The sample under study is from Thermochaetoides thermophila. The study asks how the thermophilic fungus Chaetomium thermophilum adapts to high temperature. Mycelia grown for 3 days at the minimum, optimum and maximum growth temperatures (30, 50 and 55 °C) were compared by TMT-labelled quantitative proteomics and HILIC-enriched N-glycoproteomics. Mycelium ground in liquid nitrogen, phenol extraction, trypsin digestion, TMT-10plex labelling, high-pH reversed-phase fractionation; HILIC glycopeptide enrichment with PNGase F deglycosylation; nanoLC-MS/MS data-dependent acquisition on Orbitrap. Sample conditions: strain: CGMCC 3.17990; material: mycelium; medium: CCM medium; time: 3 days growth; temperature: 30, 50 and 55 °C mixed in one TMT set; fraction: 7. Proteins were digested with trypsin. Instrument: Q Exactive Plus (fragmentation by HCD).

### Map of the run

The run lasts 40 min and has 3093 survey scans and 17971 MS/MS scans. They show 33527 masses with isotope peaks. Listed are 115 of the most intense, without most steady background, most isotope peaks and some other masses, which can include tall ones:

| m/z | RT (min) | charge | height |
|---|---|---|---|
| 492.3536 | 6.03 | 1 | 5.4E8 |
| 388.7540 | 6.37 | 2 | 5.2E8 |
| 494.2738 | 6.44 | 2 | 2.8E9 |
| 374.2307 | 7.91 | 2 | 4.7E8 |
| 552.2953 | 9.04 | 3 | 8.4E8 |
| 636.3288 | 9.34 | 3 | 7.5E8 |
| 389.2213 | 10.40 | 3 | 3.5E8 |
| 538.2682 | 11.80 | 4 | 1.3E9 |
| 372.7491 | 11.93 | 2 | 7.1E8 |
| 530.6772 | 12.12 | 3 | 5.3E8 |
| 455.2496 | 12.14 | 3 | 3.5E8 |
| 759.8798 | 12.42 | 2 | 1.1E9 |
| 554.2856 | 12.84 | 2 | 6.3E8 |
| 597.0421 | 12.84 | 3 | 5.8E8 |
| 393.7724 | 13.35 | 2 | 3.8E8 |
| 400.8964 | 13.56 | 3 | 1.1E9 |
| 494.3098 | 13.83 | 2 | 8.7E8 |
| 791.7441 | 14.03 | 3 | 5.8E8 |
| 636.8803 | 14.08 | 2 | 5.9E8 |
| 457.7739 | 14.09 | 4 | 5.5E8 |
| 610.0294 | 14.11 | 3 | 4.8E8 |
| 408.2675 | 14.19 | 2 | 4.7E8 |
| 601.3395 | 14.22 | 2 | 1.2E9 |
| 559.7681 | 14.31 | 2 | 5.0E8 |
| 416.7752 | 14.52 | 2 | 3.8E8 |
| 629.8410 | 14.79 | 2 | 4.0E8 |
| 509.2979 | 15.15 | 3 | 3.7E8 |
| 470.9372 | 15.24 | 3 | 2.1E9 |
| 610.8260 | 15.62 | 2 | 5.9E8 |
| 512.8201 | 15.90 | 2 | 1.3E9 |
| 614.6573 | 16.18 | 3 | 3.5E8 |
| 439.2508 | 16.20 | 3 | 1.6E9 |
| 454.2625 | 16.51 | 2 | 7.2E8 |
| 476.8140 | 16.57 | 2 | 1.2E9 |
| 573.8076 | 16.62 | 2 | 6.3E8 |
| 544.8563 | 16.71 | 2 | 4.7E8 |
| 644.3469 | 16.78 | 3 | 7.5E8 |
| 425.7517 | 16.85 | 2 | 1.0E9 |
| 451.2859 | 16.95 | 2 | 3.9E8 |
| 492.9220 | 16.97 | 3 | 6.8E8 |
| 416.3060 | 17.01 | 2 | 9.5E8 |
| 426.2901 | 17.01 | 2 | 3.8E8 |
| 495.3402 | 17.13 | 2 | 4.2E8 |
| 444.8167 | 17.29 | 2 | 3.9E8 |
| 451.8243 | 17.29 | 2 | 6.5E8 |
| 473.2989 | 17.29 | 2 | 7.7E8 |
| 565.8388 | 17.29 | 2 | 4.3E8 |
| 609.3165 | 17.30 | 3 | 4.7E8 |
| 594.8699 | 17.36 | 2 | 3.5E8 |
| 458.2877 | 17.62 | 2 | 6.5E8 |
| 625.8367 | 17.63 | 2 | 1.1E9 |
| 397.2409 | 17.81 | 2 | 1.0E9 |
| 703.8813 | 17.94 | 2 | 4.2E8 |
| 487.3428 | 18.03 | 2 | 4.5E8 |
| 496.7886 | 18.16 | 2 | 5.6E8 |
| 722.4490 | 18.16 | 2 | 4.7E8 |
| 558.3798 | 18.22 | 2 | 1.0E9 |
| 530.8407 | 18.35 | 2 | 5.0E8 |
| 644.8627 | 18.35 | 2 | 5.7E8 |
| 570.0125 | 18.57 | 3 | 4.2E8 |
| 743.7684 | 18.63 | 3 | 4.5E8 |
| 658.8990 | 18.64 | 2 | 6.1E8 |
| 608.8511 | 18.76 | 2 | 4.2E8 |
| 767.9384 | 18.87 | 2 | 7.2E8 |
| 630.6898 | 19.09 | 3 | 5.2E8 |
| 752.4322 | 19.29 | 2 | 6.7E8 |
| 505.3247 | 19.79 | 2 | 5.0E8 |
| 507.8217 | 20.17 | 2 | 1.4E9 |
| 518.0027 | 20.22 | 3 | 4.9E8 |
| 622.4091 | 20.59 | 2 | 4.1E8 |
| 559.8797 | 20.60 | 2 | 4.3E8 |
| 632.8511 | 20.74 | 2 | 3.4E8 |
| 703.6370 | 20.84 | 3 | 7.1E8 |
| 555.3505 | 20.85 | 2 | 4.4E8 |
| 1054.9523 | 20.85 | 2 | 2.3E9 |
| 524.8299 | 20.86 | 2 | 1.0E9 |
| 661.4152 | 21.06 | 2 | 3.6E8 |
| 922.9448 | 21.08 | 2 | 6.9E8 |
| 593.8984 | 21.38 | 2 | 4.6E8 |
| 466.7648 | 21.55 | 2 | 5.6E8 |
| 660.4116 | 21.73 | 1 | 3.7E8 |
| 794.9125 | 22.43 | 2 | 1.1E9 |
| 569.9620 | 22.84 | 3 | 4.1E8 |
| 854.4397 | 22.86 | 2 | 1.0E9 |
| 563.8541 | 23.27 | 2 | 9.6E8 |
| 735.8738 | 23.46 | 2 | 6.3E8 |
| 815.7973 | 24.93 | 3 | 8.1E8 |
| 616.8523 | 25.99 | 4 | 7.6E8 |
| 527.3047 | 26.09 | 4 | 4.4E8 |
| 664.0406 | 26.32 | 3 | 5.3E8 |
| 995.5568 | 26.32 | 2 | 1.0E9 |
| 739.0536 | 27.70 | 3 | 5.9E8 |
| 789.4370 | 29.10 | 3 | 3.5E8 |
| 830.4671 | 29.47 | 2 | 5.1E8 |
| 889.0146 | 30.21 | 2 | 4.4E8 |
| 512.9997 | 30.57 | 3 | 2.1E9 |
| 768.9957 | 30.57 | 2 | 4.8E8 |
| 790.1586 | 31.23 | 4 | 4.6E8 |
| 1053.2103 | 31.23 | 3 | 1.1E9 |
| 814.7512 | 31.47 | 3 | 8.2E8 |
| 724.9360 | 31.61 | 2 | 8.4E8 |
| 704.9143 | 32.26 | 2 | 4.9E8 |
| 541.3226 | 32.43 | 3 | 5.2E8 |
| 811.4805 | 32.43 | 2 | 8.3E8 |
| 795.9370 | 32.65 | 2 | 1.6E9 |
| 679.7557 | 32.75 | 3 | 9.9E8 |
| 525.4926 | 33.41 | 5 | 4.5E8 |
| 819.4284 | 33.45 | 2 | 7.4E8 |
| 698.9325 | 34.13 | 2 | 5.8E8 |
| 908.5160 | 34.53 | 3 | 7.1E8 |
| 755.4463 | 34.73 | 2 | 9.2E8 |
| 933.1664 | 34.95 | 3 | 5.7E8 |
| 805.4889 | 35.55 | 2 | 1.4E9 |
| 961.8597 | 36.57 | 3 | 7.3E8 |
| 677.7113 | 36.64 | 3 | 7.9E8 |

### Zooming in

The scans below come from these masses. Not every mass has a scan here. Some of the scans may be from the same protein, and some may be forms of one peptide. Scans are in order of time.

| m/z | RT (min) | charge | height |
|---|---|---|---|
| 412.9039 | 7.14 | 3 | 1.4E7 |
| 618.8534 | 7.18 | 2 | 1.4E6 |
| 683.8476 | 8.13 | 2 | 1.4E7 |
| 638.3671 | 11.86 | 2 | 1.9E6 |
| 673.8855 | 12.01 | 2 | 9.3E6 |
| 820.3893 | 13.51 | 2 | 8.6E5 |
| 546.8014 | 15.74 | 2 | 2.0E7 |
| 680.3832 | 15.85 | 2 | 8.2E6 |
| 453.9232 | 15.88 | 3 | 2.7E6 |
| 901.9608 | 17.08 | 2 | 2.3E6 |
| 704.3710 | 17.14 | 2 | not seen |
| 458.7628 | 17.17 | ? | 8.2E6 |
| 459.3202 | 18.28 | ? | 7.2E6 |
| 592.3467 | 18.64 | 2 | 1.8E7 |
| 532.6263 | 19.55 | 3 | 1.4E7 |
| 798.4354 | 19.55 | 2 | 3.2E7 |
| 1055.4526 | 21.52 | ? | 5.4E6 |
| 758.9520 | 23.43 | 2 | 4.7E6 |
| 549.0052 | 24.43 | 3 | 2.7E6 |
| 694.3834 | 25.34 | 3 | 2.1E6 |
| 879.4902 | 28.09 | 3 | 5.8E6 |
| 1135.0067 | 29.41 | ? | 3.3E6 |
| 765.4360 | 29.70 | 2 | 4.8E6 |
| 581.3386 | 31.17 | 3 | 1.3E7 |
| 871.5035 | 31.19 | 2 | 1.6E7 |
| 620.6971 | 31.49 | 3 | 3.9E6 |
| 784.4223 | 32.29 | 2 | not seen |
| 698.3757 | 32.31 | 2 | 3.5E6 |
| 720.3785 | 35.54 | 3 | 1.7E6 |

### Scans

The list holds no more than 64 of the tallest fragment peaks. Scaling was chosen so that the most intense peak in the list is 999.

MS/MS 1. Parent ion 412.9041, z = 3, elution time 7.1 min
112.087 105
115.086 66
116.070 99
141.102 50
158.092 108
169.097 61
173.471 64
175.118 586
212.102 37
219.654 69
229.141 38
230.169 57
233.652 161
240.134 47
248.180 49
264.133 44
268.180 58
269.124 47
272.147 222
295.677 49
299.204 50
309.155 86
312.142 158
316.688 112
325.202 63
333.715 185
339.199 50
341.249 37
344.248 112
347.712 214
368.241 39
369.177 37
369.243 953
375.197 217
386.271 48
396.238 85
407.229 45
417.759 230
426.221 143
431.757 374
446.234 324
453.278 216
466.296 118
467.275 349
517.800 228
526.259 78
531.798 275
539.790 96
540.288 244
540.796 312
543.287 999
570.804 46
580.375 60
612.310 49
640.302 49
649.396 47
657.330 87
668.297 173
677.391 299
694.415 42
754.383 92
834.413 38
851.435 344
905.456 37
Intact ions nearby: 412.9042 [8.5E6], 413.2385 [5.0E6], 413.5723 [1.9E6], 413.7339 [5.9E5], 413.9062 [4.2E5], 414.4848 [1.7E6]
Best match: (tmt)-RPPNPAAER
Chance of being right: 99%
Peaks accounted for: 112.087 [R-NH3 immonium] | 141.102 [int PA-CO] | 158.092 [y1-NH3] | 169.097 [int PA] | 175.118 [y1] | 212.102 [int PN] | 230.169 [intact tag] | 233.652 [b2-NH3++] | 240.134 [int PAA] | 272.147 [y5++] | 309.155 [int PPN] | 339.199 [b4-NH3++] | 347.712 [b4++] | 369.177 [int PAAE] | 375.197 [y3] | 386.271 [b1] | 396.238 [b5++] | 407.229 [parent-NH3+++] | 426.221 [y8++] | 431.757 [b6++] | 446.234 [y4] | 466.296 [b2-NH3] | 467.275 [b7++] | 526.259 [y5-NH3] | 531.798 [b8++] | 543.287 [y5] | 580.375 [b3] | 640.302 [y6-NH3] | 657.330 [y6] | 677.391 [b4-NH3] | 694.415 [b4] | 754.383 [y7] | 834.413 [y8-NH3] | 851.435 [y8]

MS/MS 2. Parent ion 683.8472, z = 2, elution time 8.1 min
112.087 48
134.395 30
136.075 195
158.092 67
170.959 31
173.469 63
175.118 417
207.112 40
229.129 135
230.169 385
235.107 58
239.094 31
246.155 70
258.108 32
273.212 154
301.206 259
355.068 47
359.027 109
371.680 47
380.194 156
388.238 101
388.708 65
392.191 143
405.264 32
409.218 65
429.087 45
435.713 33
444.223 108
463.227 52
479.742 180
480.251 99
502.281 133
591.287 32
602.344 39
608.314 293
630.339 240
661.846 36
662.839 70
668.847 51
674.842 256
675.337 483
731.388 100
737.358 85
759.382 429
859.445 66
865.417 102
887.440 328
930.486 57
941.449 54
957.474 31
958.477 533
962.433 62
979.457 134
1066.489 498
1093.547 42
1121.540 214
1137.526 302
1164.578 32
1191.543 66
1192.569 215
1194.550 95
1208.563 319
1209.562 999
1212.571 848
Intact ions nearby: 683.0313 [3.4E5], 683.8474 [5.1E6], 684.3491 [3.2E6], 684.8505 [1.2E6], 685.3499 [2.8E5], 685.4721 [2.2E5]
Best match: (tmt)-ASNQEQAYAR
Chance of being right: 99%
Peaks accounted for: 112.087 [R-NH3 immonium] | 136.075 [Y immonium] | 158.092 [y1-NH3] | 175.118 [y1] | 207.112 [int AY-CO] | 229.129 [y2-NH3] | 230.169 [intact tag] | 235.107 [int AY] | 246.155 [y2] | 258.108 [int QE] | 273.212 [a1] | 301.206 [b1] | 388.238 [b2] | 392.191 [y3-NH3] | 409.218 [y3] | 463.227 [y4-NH3] | 480.251 [y4] | 502.281 [b3] | 591.287 [y5-NH3] | 602.344 [a4] | 608.314 [y5] | 630.339 [b4] | 674.842 [parent-H2O++] | 675.337 [parent-NH3++] | 731.388 [a5] | 737.358 [y6] | 759.382 [b5] | 859.445 [a6] | 865.417 [y7] | 887.440 [b6] | 930.486 [a7] | 941.449 [b7-NH3] | 958.477 [b7] | 962.433 [y8-NH3] | 979.457 [y8] | 1066.489 [y9] | 1093.547 [a8] | 1121.540 [b8] | 1164.578 [a9] | 1192.569 [b9]

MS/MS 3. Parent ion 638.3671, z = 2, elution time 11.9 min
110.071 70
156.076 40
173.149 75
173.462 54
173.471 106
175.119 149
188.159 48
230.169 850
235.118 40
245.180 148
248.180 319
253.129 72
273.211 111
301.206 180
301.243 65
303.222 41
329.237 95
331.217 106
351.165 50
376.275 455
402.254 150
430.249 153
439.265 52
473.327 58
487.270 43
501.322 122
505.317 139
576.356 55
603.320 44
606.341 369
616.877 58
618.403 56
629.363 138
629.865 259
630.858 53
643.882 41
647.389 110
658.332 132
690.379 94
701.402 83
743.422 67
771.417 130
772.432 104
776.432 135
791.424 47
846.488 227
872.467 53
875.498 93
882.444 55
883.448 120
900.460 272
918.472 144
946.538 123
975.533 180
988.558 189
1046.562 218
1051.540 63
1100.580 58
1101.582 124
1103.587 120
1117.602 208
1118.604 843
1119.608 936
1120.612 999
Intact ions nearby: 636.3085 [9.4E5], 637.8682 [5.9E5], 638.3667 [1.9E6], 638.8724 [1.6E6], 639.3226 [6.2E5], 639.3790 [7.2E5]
Best match: (tmt)-AEGGNLEK(tmt)
Chance of being right: 99%
Peaks accounted for: 230.169 [intact tag] | 273.211 [a1] | 301.206 [b1] | 376.275 [y1] | 402.254 [a2] | 430.249 [b2] | 487.270 [b3] | 505.317 [y2] | 618.403 [y3] | 629.363 [parent-H2O++] | 658.332 [b5] | 743.422 [a6] | 771.417 [b6] | 772.432 [y5-NH3] | 846.488 [y6] | 872.467 [a7] | 882.444 [b7-H2O] | 900.460 [b7] | 975.533 [y7]

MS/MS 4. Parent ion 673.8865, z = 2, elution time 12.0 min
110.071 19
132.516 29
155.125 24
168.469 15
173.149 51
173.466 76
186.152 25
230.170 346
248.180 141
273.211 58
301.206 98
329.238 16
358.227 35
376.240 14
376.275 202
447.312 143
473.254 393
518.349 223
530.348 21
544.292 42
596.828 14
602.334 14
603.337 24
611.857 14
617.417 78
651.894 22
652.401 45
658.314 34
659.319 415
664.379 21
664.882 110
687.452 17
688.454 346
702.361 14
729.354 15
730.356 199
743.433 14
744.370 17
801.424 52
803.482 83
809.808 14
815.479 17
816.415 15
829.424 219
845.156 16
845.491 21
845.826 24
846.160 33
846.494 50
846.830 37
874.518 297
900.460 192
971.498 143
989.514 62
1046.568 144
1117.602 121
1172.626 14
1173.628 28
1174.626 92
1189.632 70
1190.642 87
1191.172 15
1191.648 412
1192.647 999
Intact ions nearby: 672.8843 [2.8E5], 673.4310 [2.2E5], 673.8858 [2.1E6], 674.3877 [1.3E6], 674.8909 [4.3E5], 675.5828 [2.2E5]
Best match: (tmt)-AGDADAVAAK(tmt)
Chance of being right: 99%
Peaks accounted for: 230.170 [intact tag] | 273.211 [a1] | 301.206 [b1] | 358.227 [b2] | 376.275 [y1] | 447.312 [y2] | 473.254 [b3] | 518.349 [y3] | 544.292 [b4] | 617.417 [y4] | 659.319 [b5] | 664.882 [parent-H2O++] | 688.454 [y5] | 702.361 [a6] | 730.356 [b6] | 801.424 [a7] | 803.482 [y6] | 829.424 [b7] | 874.518 [y7] | 900.460 [b8] | 971.498 [b9] | 1046.568 [y9]

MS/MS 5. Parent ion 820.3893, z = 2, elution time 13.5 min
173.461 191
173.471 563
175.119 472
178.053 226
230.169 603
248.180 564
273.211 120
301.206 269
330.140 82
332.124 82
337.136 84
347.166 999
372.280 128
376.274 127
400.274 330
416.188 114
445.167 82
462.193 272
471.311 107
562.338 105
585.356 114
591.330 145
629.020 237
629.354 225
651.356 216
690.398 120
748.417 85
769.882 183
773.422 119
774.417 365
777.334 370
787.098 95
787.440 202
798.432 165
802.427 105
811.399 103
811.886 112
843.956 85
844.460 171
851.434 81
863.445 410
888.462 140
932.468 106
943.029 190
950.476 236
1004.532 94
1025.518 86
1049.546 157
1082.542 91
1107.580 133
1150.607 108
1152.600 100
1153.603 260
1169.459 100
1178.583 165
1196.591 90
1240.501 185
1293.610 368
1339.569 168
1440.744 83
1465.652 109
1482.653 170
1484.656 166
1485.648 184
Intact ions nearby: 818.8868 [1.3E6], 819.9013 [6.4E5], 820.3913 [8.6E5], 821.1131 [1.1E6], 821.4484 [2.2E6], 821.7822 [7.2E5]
Best match: (tmt)-AVANYDSVEN(deam)GDR
Chance of being right: 99%
Peaks accounted for: 175.119 [y1] | 230.169 [intact tag] | 273.211 [a1] | 301.206 [b1] | 330.140 [y3-NH3] | 347.166 [y3] | 372.280 [a2] | 400.274 [b2] | 445.167 [y4-NH3] | 462.193 [y4] | 471.311 [b3] | 585.356 [b4] | 748.417 [b5] | 777.334 [y7] | 863.445 [b6] | 932.468 [b7-H2O] | 950.476 [b7] | 1049.546 [b8] | 1169.459 [y10] | 1178.583 [b9] | 1240.501 [y11] | 1293.610 [b10] | 1339.569 [y12] | 1465.652 [b12]

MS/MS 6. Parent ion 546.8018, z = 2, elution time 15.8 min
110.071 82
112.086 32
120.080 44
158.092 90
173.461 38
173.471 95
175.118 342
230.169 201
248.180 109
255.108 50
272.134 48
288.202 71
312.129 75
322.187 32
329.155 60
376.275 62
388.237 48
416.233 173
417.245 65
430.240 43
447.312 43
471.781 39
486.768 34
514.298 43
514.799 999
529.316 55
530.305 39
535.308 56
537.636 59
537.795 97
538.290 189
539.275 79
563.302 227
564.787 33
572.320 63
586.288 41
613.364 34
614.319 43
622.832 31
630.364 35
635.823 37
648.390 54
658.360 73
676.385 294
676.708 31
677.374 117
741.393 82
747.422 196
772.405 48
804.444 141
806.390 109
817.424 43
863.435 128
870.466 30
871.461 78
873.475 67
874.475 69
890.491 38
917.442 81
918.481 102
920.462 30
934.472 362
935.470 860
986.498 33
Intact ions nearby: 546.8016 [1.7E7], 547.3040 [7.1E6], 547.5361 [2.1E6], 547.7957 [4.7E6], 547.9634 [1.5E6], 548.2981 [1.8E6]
Best match: (tmt)-GEFLAGNR
Chance of being right: 99%
Peaks accounted for: 112.086 [R-NH3 immonium] | 120.080 [F immonium] | 158.092 [y1-NH3] | 175.118 [y1] | 230.169 [intact tag] | 272.134 [y2-NH3] | 329.155 [y3-NH3] | 388.237 [a2] | 416.233 [b2] | 530.305 [y5] | 535.308 [a3] | 537.795 [parent-H2O++] | 538.290 [parent-NH3++] | 563.302 [b3] | 648.390 [a4] | 676.385 [b4] | 677.374 [y6] | 747.422 [b5] | 804.444 [b6] | 890.491 [a7] | 918.481 [b7]

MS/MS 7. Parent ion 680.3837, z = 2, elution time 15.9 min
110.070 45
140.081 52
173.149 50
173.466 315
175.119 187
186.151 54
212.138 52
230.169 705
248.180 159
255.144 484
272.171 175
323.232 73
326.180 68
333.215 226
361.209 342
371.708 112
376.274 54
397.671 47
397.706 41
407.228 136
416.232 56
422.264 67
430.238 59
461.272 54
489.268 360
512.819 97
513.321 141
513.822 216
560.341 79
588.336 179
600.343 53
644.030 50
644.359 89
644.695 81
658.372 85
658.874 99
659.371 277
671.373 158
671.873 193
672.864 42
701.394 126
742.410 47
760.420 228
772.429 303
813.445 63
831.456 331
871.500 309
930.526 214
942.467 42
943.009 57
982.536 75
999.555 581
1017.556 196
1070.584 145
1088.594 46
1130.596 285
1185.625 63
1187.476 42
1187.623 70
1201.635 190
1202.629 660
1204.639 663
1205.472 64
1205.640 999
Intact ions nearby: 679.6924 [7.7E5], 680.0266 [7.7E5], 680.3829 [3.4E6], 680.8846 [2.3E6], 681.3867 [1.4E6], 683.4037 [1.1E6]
Best match: (tmt)-MQVATAVSAPR
Chance of being right: 99%
Peaks accounted for: 175.119 [y1] | 230.169 [intact tag] | 255.144 [y2-NH3] | 272.171 [y2] | 326.180 [y3-NH3] | 333.215 [a1] | 361.209 [b1] | 430.238 [y4] | 461.272 [a2] | 489.268 [b2] | 560.341 [a3] | 588.336 [b3] | 600.343 [y6] | 659.371 [b4] | 671.373 [parent-H2O++] | 671.873 [parent-NH3++] | 701.394 [y7] | 742.410 [b5-H2O] | 760.420 [b5] | 772.429 [y8] | 813.445 [b6-H2O] | 831.456 [b6] | 871.500 [y9] | 930.526 [b7] | 982.536 [y10-NH3] | 999.555 [y10] | 1017.556 [b8] | 1070.584 [b9-H2O] | 1088.594 [b9]

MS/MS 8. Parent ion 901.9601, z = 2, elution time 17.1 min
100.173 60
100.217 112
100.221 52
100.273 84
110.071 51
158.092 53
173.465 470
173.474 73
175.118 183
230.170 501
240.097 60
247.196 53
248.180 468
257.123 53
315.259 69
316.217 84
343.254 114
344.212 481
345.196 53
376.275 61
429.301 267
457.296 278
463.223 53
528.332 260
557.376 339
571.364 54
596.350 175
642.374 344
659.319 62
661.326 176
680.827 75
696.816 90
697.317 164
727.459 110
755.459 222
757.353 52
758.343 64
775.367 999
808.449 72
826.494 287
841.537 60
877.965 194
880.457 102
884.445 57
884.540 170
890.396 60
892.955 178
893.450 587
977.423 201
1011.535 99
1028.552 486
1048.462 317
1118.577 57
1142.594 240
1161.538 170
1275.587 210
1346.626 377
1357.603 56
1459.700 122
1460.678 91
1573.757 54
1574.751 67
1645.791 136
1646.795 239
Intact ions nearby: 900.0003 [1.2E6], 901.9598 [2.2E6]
Best match: (tmt)-NIANLASDNPTGSGSR
Chance of being right: 99%
Peaks accounted for: 158.092 [y1-NH3] | 175.118 [y1] | 230.170 [intact tag] | 316.217 [a1] | 344.212 [b1] | 429.301 [a2] | 457.296 [b2] | 463.223 [y5] | 528.332 [b3] | 642.374 [b4] | 661.326 [y7] | 727.459 [a5] | 755.459 [b5] | 757.353 [y8-H2O] | 758.343 [y8-NH3] | 775.367 [y8] | 826.494 [b6] | 890.396 [y9] | 892.955 [parent-H2O++] | 893.450 [parent-NH3++] | 977.423 [y10] | 1011.535 [b8-NH3] | 1028.552 [b8] | 1048.462 [y11] | 1142.594 [b9] | 1161.538 [y12] | 1275.587 [y13] | 1346.626 [y14] | 1459.700 [y15]

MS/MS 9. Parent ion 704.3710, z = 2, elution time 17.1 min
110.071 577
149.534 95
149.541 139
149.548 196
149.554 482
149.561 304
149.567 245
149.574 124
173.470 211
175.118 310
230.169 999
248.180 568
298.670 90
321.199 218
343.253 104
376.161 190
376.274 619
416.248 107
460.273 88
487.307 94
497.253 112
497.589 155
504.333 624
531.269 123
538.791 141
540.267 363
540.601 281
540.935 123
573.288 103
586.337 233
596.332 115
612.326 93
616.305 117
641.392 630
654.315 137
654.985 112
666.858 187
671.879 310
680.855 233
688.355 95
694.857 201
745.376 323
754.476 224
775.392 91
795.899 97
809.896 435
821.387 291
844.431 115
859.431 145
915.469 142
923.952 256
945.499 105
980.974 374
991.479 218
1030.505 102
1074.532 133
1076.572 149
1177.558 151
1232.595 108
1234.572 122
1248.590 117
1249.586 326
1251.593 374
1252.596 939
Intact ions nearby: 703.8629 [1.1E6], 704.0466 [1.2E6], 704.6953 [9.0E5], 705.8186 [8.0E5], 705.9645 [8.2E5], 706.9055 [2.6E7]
Best match: (tmt)-WGQSSLGEASR selected as M+1
Chance of being right: 60%
Lower-ranked matches: anything else 40%
Peaks accounted for: 175.118 [y1] | 230.169 [intact tag] | 416.248 [b1] | 688.355 [b4] | 694.857 [parent-H2O++] | 775.392 [b5] | 945.499 [b7] | 991.479 [y10] | 1074.532 [b8] | 1232.595 [b10]

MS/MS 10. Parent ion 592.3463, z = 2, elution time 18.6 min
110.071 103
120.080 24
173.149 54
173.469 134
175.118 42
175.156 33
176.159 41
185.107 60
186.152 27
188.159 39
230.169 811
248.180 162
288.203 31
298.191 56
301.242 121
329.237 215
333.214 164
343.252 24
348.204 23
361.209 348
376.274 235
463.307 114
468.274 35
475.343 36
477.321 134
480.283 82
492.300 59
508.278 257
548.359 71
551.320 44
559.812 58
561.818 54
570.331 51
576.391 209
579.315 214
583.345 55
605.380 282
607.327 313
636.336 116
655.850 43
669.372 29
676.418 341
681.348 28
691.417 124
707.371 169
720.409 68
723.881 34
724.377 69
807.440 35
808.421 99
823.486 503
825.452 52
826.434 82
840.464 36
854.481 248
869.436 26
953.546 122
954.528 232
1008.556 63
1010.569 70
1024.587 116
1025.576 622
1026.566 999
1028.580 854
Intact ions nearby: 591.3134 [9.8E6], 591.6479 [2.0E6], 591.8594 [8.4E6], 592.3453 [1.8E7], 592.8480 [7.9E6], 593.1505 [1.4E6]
Best match: (tmt)-MFAGATK(tmt)
Chance of being right: 99%
Peaks accounted for: 120.080 [F immonium] | 230.169 [intact tag] | 333.214 [a1] | 361.209 [b1] | 376.274 [y1] | 477.321 [y2] | 480.283 [a2] | 508.278 [b2] | 548.359 [y3] | 551.320 [a3] | 579.315 [b3] | 583.345 [parent-H2O++] | 605.380 [y4] | 636.336 [b4] | 676.418 [y5] | 707.371 [b5] | 808.421 [b6] | 823.486 [y6]

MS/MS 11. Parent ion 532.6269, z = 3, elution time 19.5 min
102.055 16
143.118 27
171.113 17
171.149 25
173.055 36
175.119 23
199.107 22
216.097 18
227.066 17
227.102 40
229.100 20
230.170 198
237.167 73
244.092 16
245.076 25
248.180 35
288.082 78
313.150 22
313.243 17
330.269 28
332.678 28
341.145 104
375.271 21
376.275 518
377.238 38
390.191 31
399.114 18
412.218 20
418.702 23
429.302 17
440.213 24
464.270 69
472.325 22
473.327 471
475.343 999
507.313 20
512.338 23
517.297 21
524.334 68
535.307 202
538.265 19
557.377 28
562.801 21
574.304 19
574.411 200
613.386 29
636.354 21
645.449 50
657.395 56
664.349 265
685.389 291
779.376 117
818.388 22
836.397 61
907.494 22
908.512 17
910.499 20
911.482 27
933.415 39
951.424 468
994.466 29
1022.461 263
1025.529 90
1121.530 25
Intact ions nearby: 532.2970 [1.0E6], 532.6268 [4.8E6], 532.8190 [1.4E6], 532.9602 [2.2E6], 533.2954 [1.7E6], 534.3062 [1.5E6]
Best match: (tmt)-FSAEDGDAVVK(tmt)
Chance of being right: 99%
Peaks accounted for: 102.055 [E immonium] | 143.118 [int AV-CO] | 171.113 [int AV] | 173.055 [int DG] | 227.066 [int ED-H2O] | 230.170 [intact tag] | 244.092 [int GDA] | 245.076 [int ED] | 288.082 [int DGD] | 376.275 [y1] | 377.238 [b1] | 464.270 [b2] | 475.343 [y2] | 507.313 [a3] | 517.297 [b3-H2O] | 535.307 [b3] | 574.411 [y3] | 636.354 [a4] | 645.449 [y4] | 664.349 [b4] | 779.376 [b5] | 818.388 [b6-H2O] | 836.397 [b6] | 933.415 [b7-H2O] | 951.424 [b7] | 994.466 [a8] | 1022.461 [b8] | 1121.530 [b9]

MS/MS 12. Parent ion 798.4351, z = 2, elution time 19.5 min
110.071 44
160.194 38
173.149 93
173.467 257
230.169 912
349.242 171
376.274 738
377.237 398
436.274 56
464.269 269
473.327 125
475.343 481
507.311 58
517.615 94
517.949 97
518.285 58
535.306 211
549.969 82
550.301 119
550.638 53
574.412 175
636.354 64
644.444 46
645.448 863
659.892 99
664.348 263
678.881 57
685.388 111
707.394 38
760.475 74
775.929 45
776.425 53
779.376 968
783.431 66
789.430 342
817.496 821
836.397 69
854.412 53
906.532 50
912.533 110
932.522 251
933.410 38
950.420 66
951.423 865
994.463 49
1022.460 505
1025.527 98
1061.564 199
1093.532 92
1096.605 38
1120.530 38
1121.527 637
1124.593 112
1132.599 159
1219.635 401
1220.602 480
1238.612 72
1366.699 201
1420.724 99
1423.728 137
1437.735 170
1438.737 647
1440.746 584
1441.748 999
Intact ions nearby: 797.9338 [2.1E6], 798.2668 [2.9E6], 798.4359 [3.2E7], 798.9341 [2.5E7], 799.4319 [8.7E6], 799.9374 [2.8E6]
The same neutral mass as scan 11, in a different charge state and at about the same time. Recurring here: that scan's b6, b7, b8, b9, y1, y2, y3 and y4.
Best match: (tmt)-FSAEDGDAVVK(tmt)
Chance of being right: 99%
Peaks accounted for: 230.169 [intact tag] | 349.242 [a1] | 376.274 [y1] | 377.237 [b1] | 436.274 [a2] | 464.269 [b2] | 475.343 [y2] | 507.311 [a3] | 535.306 [b3] | 574.412 [y3] | 636.354 [a4] | 645.448 [y4] | 664.348 [b4] | 760.475 [y5] | 779.376 [b5] | 789.430 [parent-H2O++] | 817.496 [y6] | 836.397 [b6] | 932.522 [y7] | 933.410 [b7-H2O] | 951.423 [b7] | 994.463 [a8] | 1022.460 [b8] | 1061.564 [y8] | 1093.532 [a9] | 1121.527 [b9] | 1132.599 [y9] | 1219.635 [y10] | 1220.602 [b10]

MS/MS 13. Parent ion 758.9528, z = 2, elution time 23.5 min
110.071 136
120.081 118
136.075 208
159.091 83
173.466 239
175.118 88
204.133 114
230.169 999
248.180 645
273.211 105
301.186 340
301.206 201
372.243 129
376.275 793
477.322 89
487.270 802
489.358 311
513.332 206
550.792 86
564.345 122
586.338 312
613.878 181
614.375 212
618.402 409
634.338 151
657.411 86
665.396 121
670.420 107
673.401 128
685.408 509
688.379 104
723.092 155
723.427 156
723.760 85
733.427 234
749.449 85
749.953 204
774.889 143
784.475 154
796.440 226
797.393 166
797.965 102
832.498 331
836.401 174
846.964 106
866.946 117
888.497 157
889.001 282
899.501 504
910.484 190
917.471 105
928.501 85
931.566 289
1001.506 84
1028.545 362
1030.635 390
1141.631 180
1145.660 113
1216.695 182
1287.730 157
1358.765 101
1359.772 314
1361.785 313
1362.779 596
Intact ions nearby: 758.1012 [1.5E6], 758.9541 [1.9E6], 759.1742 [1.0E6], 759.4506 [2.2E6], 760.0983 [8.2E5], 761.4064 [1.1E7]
Best match: (tmt)-AADVVVN(deam)EIK(tmt)
Chance of being right: 99%
Peaks accounted for: 230.169 [intact tag] | 273.211 [a1] | 301.206 [b1] | 372.243 [b2] | 376.275 [y1] | 487.270 [b3] | 489.358 [y2] | 586.338 [b4] | 618.402 [y3] | 657.411 [a5] | 685.408 [b5] | 733.427 [y4] | 749.953 [parent-H2O++] | 784.475 [b6] | 832.498 [y5] | 899.501 [b7] | 931.566 [y6] | 1028.545 [b8] | 1030.635 [y7] | 1141.631 [b9] | 1145.660 [y8] | 1216.695 [y9]

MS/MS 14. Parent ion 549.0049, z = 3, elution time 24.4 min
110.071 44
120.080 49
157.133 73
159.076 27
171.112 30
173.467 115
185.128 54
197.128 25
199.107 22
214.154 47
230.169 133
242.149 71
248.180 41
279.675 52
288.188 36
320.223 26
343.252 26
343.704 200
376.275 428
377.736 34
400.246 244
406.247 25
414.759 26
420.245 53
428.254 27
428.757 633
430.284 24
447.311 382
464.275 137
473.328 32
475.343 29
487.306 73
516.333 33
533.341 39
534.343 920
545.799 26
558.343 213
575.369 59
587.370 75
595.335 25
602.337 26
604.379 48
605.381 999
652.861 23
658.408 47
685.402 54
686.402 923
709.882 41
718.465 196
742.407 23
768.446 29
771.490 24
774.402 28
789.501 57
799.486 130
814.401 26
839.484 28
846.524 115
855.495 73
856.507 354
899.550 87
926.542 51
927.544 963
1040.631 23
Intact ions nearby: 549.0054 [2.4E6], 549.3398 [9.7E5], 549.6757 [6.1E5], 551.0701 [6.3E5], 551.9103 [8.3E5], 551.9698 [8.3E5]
Best match: (tmt)-LSGAQLGAIASAK(tmt)
Chance of being right: 99%
Peaks accounted for: 157.133 [int AI-CO] | 159.076 [int AS] | 171.112 [int LG] | 185.128 [int AI] | 214.154 [int QL-CO] | 230.169 [intact tag] | 242.149 [int QL] | 343.252 [b1] | 376.275 [y1] | 414.759 [y7-H2O++] | 430.284 [b2] | 447.311 [y2] | 487.306 [b3] | 516.333 [y3-H2O] | 534.343 [y3] | 558.343 [b4] | 587.370 [y4-H2O] | 605.381 [y4] | 658.408 [a5] | 686.402 [b5] | 718.465 [y5] | 771.490 [y6-H2O] | 789.501 [y6] | 799.486 [b6] | 839.484 [b7-NH3] | 846.524 [y7] | 856.507 [b7] | 899.550 [a8] | 927.544 [b8] | 1040.631 [b9]

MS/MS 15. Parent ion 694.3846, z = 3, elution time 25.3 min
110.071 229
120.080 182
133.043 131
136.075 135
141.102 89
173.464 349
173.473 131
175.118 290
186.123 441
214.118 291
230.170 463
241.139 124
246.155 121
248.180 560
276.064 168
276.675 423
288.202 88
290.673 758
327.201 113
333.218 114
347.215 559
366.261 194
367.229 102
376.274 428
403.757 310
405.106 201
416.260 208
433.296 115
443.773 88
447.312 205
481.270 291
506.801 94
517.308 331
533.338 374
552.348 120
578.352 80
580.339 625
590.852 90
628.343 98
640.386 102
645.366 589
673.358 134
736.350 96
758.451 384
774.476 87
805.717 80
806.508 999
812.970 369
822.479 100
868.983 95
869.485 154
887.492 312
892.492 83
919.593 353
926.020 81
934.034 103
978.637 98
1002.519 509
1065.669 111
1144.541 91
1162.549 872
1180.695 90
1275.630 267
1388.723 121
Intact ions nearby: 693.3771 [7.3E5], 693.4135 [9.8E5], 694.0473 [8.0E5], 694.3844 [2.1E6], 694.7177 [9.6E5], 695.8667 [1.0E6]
Best match: (tmt)-HNVLLIC(cam)DEIQTGIAR
Chance of being right: 99%
Peaks accounted for: 110.071 [H immonium] | 133.043 [C(cam) immonium] | 175.118 [y1] | 186.123 [int NV-CO] | 214.118 [int NV] | 230.170 [intact tag] | 241.139 [b2++] | 246.155 [y2] | 276.064 [int C(cam)D] | 290.673 [b3++] | 327.201 [int NVL] | 347.215 [b4++] | 367.229 [b1] | 403.757 [b5++] | 405.106 [int C(cam)DE] | 416.260 [y4] | 481.270 [b2] | 517.308 [y5] | 552.348 [a3] | 580.339 [b3] | 628.343 [y6-NH3] | 645.366 [y6] | 758.451 [y7] | 806.508 [b5] | 869.485 [y8-H2O] | 887.492 [y8] | 919.593 [b6] | 1002.519 [y9] | 1144.541 [y10-H2O] | 1162.549 [y10] | 1275.630 [y11] | 1388.723 [y12]

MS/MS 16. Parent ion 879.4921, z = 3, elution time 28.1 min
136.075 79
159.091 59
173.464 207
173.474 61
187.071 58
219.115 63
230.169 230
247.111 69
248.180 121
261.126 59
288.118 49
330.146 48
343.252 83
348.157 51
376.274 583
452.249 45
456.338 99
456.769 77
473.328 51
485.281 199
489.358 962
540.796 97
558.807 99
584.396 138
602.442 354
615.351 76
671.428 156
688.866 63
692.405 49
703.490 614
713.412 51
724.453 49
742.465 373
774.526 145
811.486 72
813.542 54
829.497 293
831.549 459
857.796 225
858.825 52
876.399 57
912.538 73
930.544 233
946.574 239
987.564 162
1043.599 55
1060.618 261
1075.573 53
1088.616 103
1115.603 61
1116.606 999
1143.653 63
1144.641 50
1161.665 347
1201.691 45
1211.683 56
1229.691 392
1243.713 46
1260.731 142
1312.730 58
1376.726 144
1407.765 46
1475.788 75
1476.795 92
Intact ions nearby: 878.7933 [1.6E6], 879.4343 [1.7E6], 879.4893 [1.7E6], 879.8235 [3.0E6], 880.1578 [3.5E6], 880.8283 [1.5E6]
Best match: (tmt)-ILQSASTGEIM(ox)VTNDGATILK(tmt)
Chance of being right: 99%
Peaks accounted for: 187.071 [int GE] | 219.115 [int M(ox)V-CO] | 230.169 [intact tag] | 247.111 [int M(ox)V] | 261.126 [int IM(ox)] | 288.118 [int TGE] | 330.146 [int M(ox)VT-H2O] | 343.252 [b1] | 348.157 [int M(ox)VT] | 376.274 [y1] | 456.338 [b2] | 489.358 [y2] | 584.396 [b3] | 602.442 [y3] | 671.428 [b4] | 703.490 [y4] | 724.453 [b5-H2O] | 742.465 [b5] | 774.526 [y5] | 811.486 [b6-H2O] | 813.542 [y6-H2O] | 829.497 [b6] | 831.549 [y6] | 912.538 [b7-H2O] | 930.544 [b7] | 946.574 [y7] | 987.564 [b8] | 1043.599 [y8-NH3] | 1060.618 [y8] | 1088.616 [a9] | 1116.606 [b9] | 1143.653 [y9-H2O] | 1144.641 [y9-NH3] | 1161.665 [y9] | 1201.691 [a10] | 1211.683 [b10-H2O] | 1229.691 [b10] | 1243.713 [y10-NH3] | 1260.731 [y10] | 1312.730 [b11-CH4SO] | 1376.726 [b11] | 1407.765 [y11] | 1475.788 [b12] | 1476.795 [b12 iso1]

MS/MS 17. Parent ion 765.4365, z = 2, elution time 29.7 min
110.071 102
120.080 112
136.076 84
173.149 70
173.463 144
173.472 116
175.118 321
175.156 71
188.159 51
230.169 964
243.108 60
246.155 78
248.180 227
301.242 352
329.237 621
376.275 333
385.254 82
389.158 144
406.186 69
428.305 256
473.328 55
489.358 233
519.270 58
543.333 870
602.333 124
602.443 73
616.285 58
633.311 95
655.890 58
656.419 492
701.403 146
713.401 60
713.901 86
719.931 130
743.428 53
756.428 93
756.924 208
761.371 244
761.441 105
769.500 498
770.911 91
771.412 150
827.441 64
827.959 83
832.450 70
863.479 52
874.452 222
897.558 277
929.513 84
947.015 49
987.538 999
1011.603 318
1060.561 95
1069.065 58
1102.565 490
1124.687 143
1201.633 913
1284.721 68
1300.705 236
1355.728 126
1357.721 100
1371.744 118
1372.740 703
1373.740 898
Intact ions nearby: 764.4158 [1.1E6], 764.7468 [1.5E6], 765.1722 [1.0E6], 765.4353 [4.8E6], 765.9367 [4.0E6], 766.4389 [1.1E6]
Best match: (tmt)-VVDLIQNIC(cam)AR
Chance of being right: 99%
Peaks accounted for: 175.118 [y1] | 230.169 [intact tag] | 243.108 [int QN] | 246.155 [y2] | 301.242 [a1] | 329.237 [b1] | 389.158 [y3-NH3] | 406.186 [y3] | 428.305 [b2] | 519.270 [y4] | 543.333 [b3] | 616.285 [y5-NH3] | 633.311 [y5] | 656.419 [b4] | 756.428 [parent-H2O++] | 756.924 [parent-NH3++] | 761.371 [y6] | 769.500 [b5] | 874.452 [y7] | 897.558 [b6] | 987.538 [y8] | 1011.603 [b7] | 1102.565 [y9] | 1124.687 [b8] | 1201.633 [y10] | 1284.721 [b9]

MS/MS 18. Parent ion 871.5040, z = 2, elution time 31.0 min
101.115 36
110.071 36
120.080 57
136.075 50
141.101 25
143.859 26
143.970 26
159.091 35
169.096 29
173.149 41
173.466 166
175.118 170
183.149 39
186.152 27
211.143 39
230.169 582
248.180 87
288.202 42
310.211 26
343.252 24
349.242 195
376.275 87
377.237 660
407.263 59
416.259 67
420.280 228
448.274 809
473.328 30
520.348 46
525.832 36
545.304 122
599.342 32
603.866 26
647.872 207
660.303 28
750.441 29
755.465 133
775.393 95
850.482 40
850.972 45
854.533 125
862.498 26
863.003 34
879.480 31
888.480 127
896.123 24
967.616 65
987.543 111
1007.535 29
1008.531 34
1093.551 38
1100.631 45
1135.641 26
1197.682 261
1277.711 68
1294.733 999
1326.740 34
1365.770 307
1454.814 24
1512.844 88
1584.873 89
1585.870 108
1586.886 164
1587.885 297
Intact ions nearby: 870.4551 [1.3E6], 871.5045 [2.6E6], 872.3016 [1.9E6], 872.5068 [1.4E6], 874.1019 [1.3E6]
Best match: (tmt)-FAPPLVITEEQLR
Chance of being right: 99%
Peaks accounted for: 120.080 [F immonium] | 141.101 [int AP-CO] | 169.096 [int AP] | 175.118 [y1] | 183.149 [int PL-CO] | 211.143 [int PL] | 230.169 [intact tag] | 288.202 [y2] | 310.211 [int PLV] | 349.242 [a1] | 377.237 [b1] | 407.263 [int PPLV] | 416.259 [y3] | 420.280 [a2] | 448.274 [b2] | 520.348 [int PPLVI] | 545.304 [y4] | 599.342 [y10++] | 647.872 [y11++] | 755.465 [b5] | 775.393 [y6] | 854.533 [b6] | 862.498 [parent-H2O++] | 863.003 [parent-H2O++ iso1] | 888.480 [y7] | 967.616 [b7] | 987.543 [y8] | 1100.631 [y9] | 1197.682 [y10] | 1277.711 [y11-NH3] | 1294.733 [y11] | 1326.740 [b10] | 1365.770 [y12] | 1454.814 [b11]

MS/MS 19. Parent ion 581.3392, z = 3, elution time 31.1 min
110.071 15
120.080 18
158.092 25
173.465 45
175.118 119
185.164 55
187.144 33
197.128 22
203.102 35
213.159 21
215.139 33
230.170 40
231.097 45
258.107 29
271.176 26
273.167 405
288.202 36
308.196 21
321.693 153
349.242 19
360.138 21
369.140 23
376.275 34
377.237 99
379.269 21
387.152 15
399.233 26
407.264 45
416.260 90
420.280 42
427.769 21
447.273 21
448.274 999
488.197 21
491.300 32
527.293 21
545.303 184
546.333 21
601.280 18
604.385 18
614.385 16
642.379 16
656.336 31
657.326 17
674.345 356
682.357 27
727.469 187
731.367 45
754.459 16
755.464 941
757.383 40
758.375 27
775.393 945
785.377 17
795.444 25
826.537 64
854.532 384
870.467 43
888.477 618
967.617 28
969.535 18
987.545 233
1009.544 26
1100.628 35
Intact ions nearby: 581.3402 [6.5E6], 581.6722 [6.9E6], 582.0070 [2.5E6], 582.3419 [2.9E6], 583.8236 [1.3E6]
The same neutral mass as scan 18, at another charge and at about the same time. The peaks in common include that scan's y1, y2, y3, y4, y6, y7, y8 and y9.
Best match: (tmt)-FAPPLVITEEQLR
Chance of being right: 99%
Peaks accounted for: 120.080 [F immonium] | 158.092 [y1-NH3] | 175.118 [y1] | 185.164 [int LV-CO] | 187.144 [int IT-CO] | 197.128 [int IT-H2O] | 203.102 [int TE-CO] | 213.159 [int LV] | 215.139 [int IT] | 230.170 [intact tag] | 231.097 [int TE] | 258.107 [int EQ] | 271.176 [y2-NH3] | 288.202 [y2] | 308.196 [int PPL] | 349.242 [a1] | 360.138 [int TEE] | 369.140 [int EEQ-H2O] | 377.237 [b1] | 387.152 [int EEQ] | 399.233 [y3-NH3] | 407.264 [int PPLV] | 416.260 [y3] | 420.280 [a2] | 448.274 [b2] | 488.197 [int TEEQ] | 527.293 [y4-H2O] | 545.303 [y4] | 614.385 [a4] | 642.379 [b4] | 656.336 [y5-H2O] | 674.345 [y5] | 727.469 [a5] | 755.464 [b5] | 757.383 [y6-H2O] | 775.393 [y6] | 826.537 [a6] | 854.532 [b6] | 870.467 [y7-H2O] | 888.477 [y7] | 967.617 [b7] | 969.535 [y8-H2O] | 987.545 [y8] | 1100.628 [y9]

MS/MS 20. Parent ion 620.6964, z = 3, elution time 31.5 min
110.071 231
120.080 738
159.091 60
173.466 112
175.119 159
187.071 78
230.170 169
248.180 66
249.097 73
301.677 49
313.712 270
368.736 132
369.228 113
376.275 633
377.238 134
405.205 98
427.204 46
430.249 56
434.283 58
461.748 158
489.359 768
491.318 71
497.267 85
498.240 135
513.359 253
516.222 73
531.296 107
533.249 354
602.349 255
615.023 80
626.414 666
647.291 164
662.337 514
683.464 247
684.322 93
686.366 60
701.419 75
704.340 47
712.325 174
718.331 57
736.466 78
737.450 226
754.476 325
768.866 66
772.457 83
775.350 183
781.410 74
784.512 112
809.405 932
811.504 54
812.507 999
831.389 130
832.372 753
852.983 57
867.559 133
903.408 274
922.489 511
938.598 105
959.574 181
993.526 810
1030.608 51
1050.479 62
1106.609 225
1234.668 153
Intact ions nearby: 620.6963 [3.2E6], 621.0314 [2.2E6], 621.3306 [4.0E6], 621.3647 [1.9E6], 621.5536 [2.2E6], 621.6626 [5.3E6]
Best match: (tmt)-AETMFLAIQHLK(tmt)
Chance of being right: 99%
Peaks accounted for: 110.071 [H immonium] | 120.080 [F immonium] | 230.170 [intact tag] | 313.712 [y3++] | 369.228 [y4-NH3++] | 376.275 [y1] | 430.249 [b2] | 434.283 [y5++] | 489.359 [y2] | 531.296 [b3] | 615.023 [parent-NH3+++] | 626.414 [y3] | 662.337 [b4] | 686.366 [b10++] | 736.466 [y4-H2O] | 737.450 [y4-NH3] | 754.476 [y4] | 781.410 [a5] | 809.405 [b5] | 867.559 [y5] | 922.489 [b6] | 938.598 [y6] | 993.526 [b7] | 1106.609 [b8] | 1234.668 [b9]
Looks chimeric with: (tmt)-LGILGEFAGGANPTC(cam)R, 3+, precursor 621.33. Ions: 175.119 [y1] | 513.359 [b3] | 533.249 [y4] | 647.291 [y5] | 683.464 [b5] | 718.331 [y6] | 775.350 [y7] | 812.507 [b6] | 832.372 [y8] | 903.408 [y9] | 959.574 [b7] | 1030.608 [b8] | 1050.479 [y10]

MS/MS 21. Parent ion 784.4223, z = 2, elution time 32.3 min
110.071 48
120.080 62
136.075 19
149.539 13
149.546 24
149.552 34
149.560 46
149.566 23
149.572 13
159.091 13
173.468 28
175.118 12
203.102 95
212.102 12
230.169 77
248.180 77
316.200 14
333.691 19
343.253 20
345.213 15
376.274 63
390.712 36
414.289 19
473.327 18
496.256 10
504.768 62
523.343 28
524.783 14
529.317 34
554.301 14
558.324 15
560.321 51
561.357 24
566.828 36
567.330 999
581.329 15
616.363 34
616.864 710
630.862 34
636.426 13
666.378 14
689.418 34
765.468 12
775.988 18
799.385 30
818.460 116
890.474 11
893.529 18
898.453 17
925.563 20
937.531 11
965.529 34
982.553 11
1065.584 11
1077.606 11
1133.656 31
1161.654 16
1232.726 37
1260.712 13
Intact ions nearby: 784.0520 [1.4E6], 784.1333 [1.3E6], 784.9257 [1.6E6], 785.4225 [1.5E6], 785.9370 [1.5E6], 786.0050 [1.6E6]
Best match: no confident match

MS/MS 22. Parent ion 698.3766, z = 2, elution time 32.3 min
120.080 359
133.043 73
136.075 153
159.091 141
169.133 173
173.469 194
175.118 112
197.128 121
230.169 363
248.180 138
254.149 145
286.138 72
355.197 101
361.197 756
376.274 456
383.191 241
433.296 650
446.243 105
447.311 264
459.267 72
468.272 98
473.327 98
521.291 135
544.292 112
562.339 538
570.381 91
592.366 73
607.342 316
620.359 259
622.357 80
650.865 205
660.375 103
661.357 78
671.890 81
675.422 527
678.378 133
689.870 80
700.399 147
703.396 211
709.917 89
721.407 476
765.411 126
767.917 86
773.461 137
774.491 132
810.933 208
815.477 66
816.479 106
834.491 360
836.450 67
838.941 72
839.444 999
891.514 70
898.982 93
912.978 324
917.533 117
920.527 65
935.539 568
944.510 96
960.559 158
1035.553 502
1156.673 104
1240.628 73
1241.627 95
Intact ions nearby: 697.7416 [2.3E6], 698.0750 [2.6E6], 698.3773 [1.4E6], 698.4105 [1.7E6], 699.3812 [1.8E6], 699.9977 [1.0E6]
Best match: (tmt)-TDTLLFDWR
Chance of being right: 99%
Peaks accounted for: 120.080 [F immonium] | 159.091 [W immonium] | 175.118 [y1] | 230.169 [intact tag] | 361.197 [y2] | 446.243 [b2] | 660.375 [b4] | 773.461 [b5] | 920.527 [b6] | 1035.553 [b7]
Looks chimeric with: (tmt)-GSFVTITPVGEVLEGK(tmt), 3+, precursor 697.74. Ions: 376.274 [y1] | 433.296 [y2] | 521.291 [b3] | 562.339 [y3] | 620.359 [b4] | 675.422 [y4] | 721.407 [b5] | 774.491 [y5] | 834.491 [b6] | 935.539 [b7] | 960.559 [y7] | 1156.673 [y9]

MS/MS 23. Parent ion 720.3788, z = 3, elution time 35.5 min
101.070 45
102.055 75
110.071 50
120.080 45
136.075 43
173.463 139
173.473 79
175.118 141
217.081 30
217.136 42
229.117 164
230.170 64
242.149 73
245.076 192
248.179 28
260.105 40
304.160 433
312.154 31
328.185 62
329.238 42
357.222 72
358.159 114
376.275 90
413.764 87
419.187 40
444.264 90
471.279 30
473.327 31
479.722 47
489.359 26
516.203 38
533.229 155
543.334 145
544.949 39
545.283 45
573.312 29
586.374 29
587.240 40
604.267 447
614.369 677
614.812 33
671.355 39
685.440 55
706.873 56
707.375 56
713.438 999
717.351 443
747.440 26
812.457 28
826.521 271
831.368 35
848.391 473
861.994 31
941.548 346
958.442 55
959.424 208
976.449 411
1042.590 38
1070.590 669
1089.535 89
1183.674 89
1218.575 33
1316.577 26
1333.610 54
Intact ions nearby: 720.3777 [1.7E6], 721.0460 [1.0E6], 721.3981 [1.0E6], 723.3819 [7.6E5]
Best match: (tmt)-VDVAVIDEIQMIANDER
Chance of being right: 99%
Peaks accounted for: 101.070 [Q immonium] | 102.055 [E immonium] | 175.118 [y1] | 217.081 [int DE-CO] | 229.117 [int ID] | 230.170 [intact tag] | 242.149 [int IQ] | 245.076 [int DE] | 260.105 [int QM] | 304.160 [y2] | 328.185 [int VID] | 329.238 [b1] | 358.159 [int IDE] | 419.187 [y3] | 444.264 [b2] | 479.722 [y8-H2O++] | 516.203 [y4-NH3] | 533.229 [y4] | 543.334 [b3] | 586.374 [a4] | 587.240 [y5-NH3] | 604.267 [y5] | 614.369 [b4] | 685.440 [a5] | 713.438 [b5] | 717.351 [y6] | 826.521 [b6] | 831.368 [y7-NH3] | 848.391 [y7] | 941.548 [b7] | 958.442 [y8-H2O] | 959.424 [y8-NH3] | 976.449 [y8] | 1042.590 [a8] | 1070.590 [b8] | 1089.535 [y9] | 1183.674 [b9] | 1218.575 [y10] | 1316.577 [y11-NH3] | 1333.610 [y11]

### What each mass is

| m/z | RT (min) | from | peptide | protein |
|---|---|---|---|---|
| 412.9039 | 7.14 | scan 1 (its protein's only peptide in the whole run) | (tmt)-RPPNPAAER | ARF GTPase activator-like protein (G0S912) (rests on one peptide) |
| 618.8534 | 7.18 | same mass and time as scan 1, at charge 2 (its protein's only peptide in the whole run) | (tmt)-RPPNPAAER | ARF GTPase activator-like protein (G0S912) (rests on one peptide) |
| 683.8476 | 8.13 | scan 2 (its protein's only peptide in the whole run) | (tmt)-ASNQEQAYAR | Peptidase C14 caspase domain-containing protein (G0SB27) (rests on one peptide) |
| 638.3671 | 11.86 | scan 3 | (tmt)-AEGGNLEK(tmt) | Trafficking protein particle complex subunit 11 domain-containing protein (G0SAM9) |
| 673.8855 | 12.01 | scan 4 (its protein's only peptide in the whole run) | (tmt)-AGDADAVAAK(tmt) | RRM domain-containing protein (G0SBZ4) (rests on one peptide) |
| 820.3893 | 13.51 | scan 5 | (tmt)-AVANYDSVEN(deam)GDR | Peroxisomal hydratase-dehydrogenase-epimerase (G0S3V4) |
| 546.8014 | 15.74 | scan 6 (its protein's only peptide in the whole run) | (tmt)-GEFLAGNR | Urea transport protein (G0S112) (rests on one peptide) |
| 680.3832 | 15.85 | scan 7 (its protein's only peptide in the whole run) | (tmt)-MQVATAVSAPR | Autophagy-related protein 9 (G0SAZ3) (rests on one peptide) |
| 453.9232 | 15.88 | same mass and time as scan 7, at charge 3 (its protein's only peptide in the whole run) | (tmt)-MQVATAVSAPR | Autophagy-related protein 9 (G0SAZ3) (rests on one peptide) |
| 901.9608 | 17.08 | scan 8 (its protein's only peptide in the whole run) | (tmt)-NIANLASDNPTGSGSR | Uncharacterized protein (G0S589) (rests on one peptide) |
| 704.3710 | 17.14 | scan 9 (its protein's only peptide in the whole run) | (tmt)-WGQSSLGEASR selected as M+1 (uncertain) | RRM domain-containing protein (G0SBZ4), if the peptide is right (rests on one peptide) |
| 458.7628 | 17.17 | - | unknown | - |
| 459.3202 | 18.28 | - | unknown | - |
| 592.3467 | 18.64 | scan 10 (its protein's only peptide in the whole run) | (tmt)-MFAGATK(tmt) | Uncharacterized protein (G0SAB2) (rests on one peptide) |
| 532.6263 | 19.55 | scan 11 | (tmt)-FSAEDGDAVVK(tmt) | Peroxisomal hydratase-dehydrogenase-epimerase (G0S3V4) |
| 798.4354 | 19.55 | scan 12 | (tmt)-FSAEDGDAVVK(tmt) | Peroxisomal hydratase-dehydrogenase-epimerase (G0S3V4) |
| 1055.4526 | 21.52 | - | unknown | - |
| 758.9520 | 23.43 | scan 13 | (tmt)-AADVVVN(deam)EIK(tmt) | Peroxisomal hydratase-dehydrogenase-epimerase (G0S3V4) |
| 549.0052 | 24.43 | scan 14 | (tmt)-LSGAQLGAIASAK(tmt) | Trafficking protein particle complex subunit 11 domain-containing protein (G0SAM9) |
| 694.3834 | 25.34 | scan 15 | (tmt)-HNVLLIC(cam)DEIQTGIAR | Ornithine aminotransferase (G0SFI4) |
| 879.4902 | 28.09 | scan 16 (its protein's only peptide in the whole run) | (tmt)-ILQSASTGEIM(ox)VTNDGATILK(tmt) | T-complex protein 1 subunit beta (G0RXS5) (rests on one peptide) |
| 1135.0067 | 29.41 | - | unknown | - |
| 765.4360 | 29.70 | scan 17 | (tmt)-VVDLIQNIC(cam)AR | ATP-dependent RNA helicase SUV3, mitochondrial (G0S5G4) |
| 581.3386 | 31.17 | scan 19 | (tmt)-FAPPLVITEEQLR | Ornithine aminotransferase (G0SFI4) |
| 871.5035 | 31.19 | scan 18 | (tmt)-FAPPLVITEEQLR | Ornithine aminotransferase (G0SFI4) |
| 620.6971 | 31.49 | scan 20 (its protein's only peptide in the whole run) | (tmt)-AETMFLAIQHLK(tmt) | Poly(A) polymerase (G0S6X0) (rests on one peptide) |
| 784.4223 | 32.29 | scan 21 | unknown | - |
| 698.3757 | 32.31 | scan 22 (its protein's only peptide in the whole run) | (tmt)-TDTLLFDWR | Putative cell division cycle protein (G0S4I6) (rests on one peptide) |
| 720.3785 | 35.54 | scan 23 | (tmt)-VDVAVIDEIQMIANDER | ATP-dependent RNA helicase SUV3, mitochondrial (G0S5G4) |

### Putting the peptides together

- Scans 3 and 14: 2 peptides of Trafficking protein particle complex subunit 11 domain-containing protein (CTHT_0042850, G0SAM9, Chaetomium thermophilum). These scans cover residues 902-914 and 1097-1104 of its 1259 residues.
- Scans 5, 11, 12 and 13: 3 peptides of Peroxisomal hydratase-dehydrogenase-epimerase (CTHT_0039010, G0S3V4, Chaetomium thermophilum). These scans cover residues 53-62, 68-80 and 367-377 of its 892 residues.
- Scans 15, 18 and 19: 2 peptides of Ornithine aminotransferase (CTHT_0070940, G0SFI4, Chaetomium thermophilum). These scans cover residues 253-268 and 413-425 of its 447 residues.
- Scans 17 and 23: 2 peptides of ATP-dependent RNA helicase SUV3, mitochondrial (CTHT_0032870, G0S5G4, Chaetomium thermophilum). These scans cover residues 305-321 and 345-355 of its 797 residues.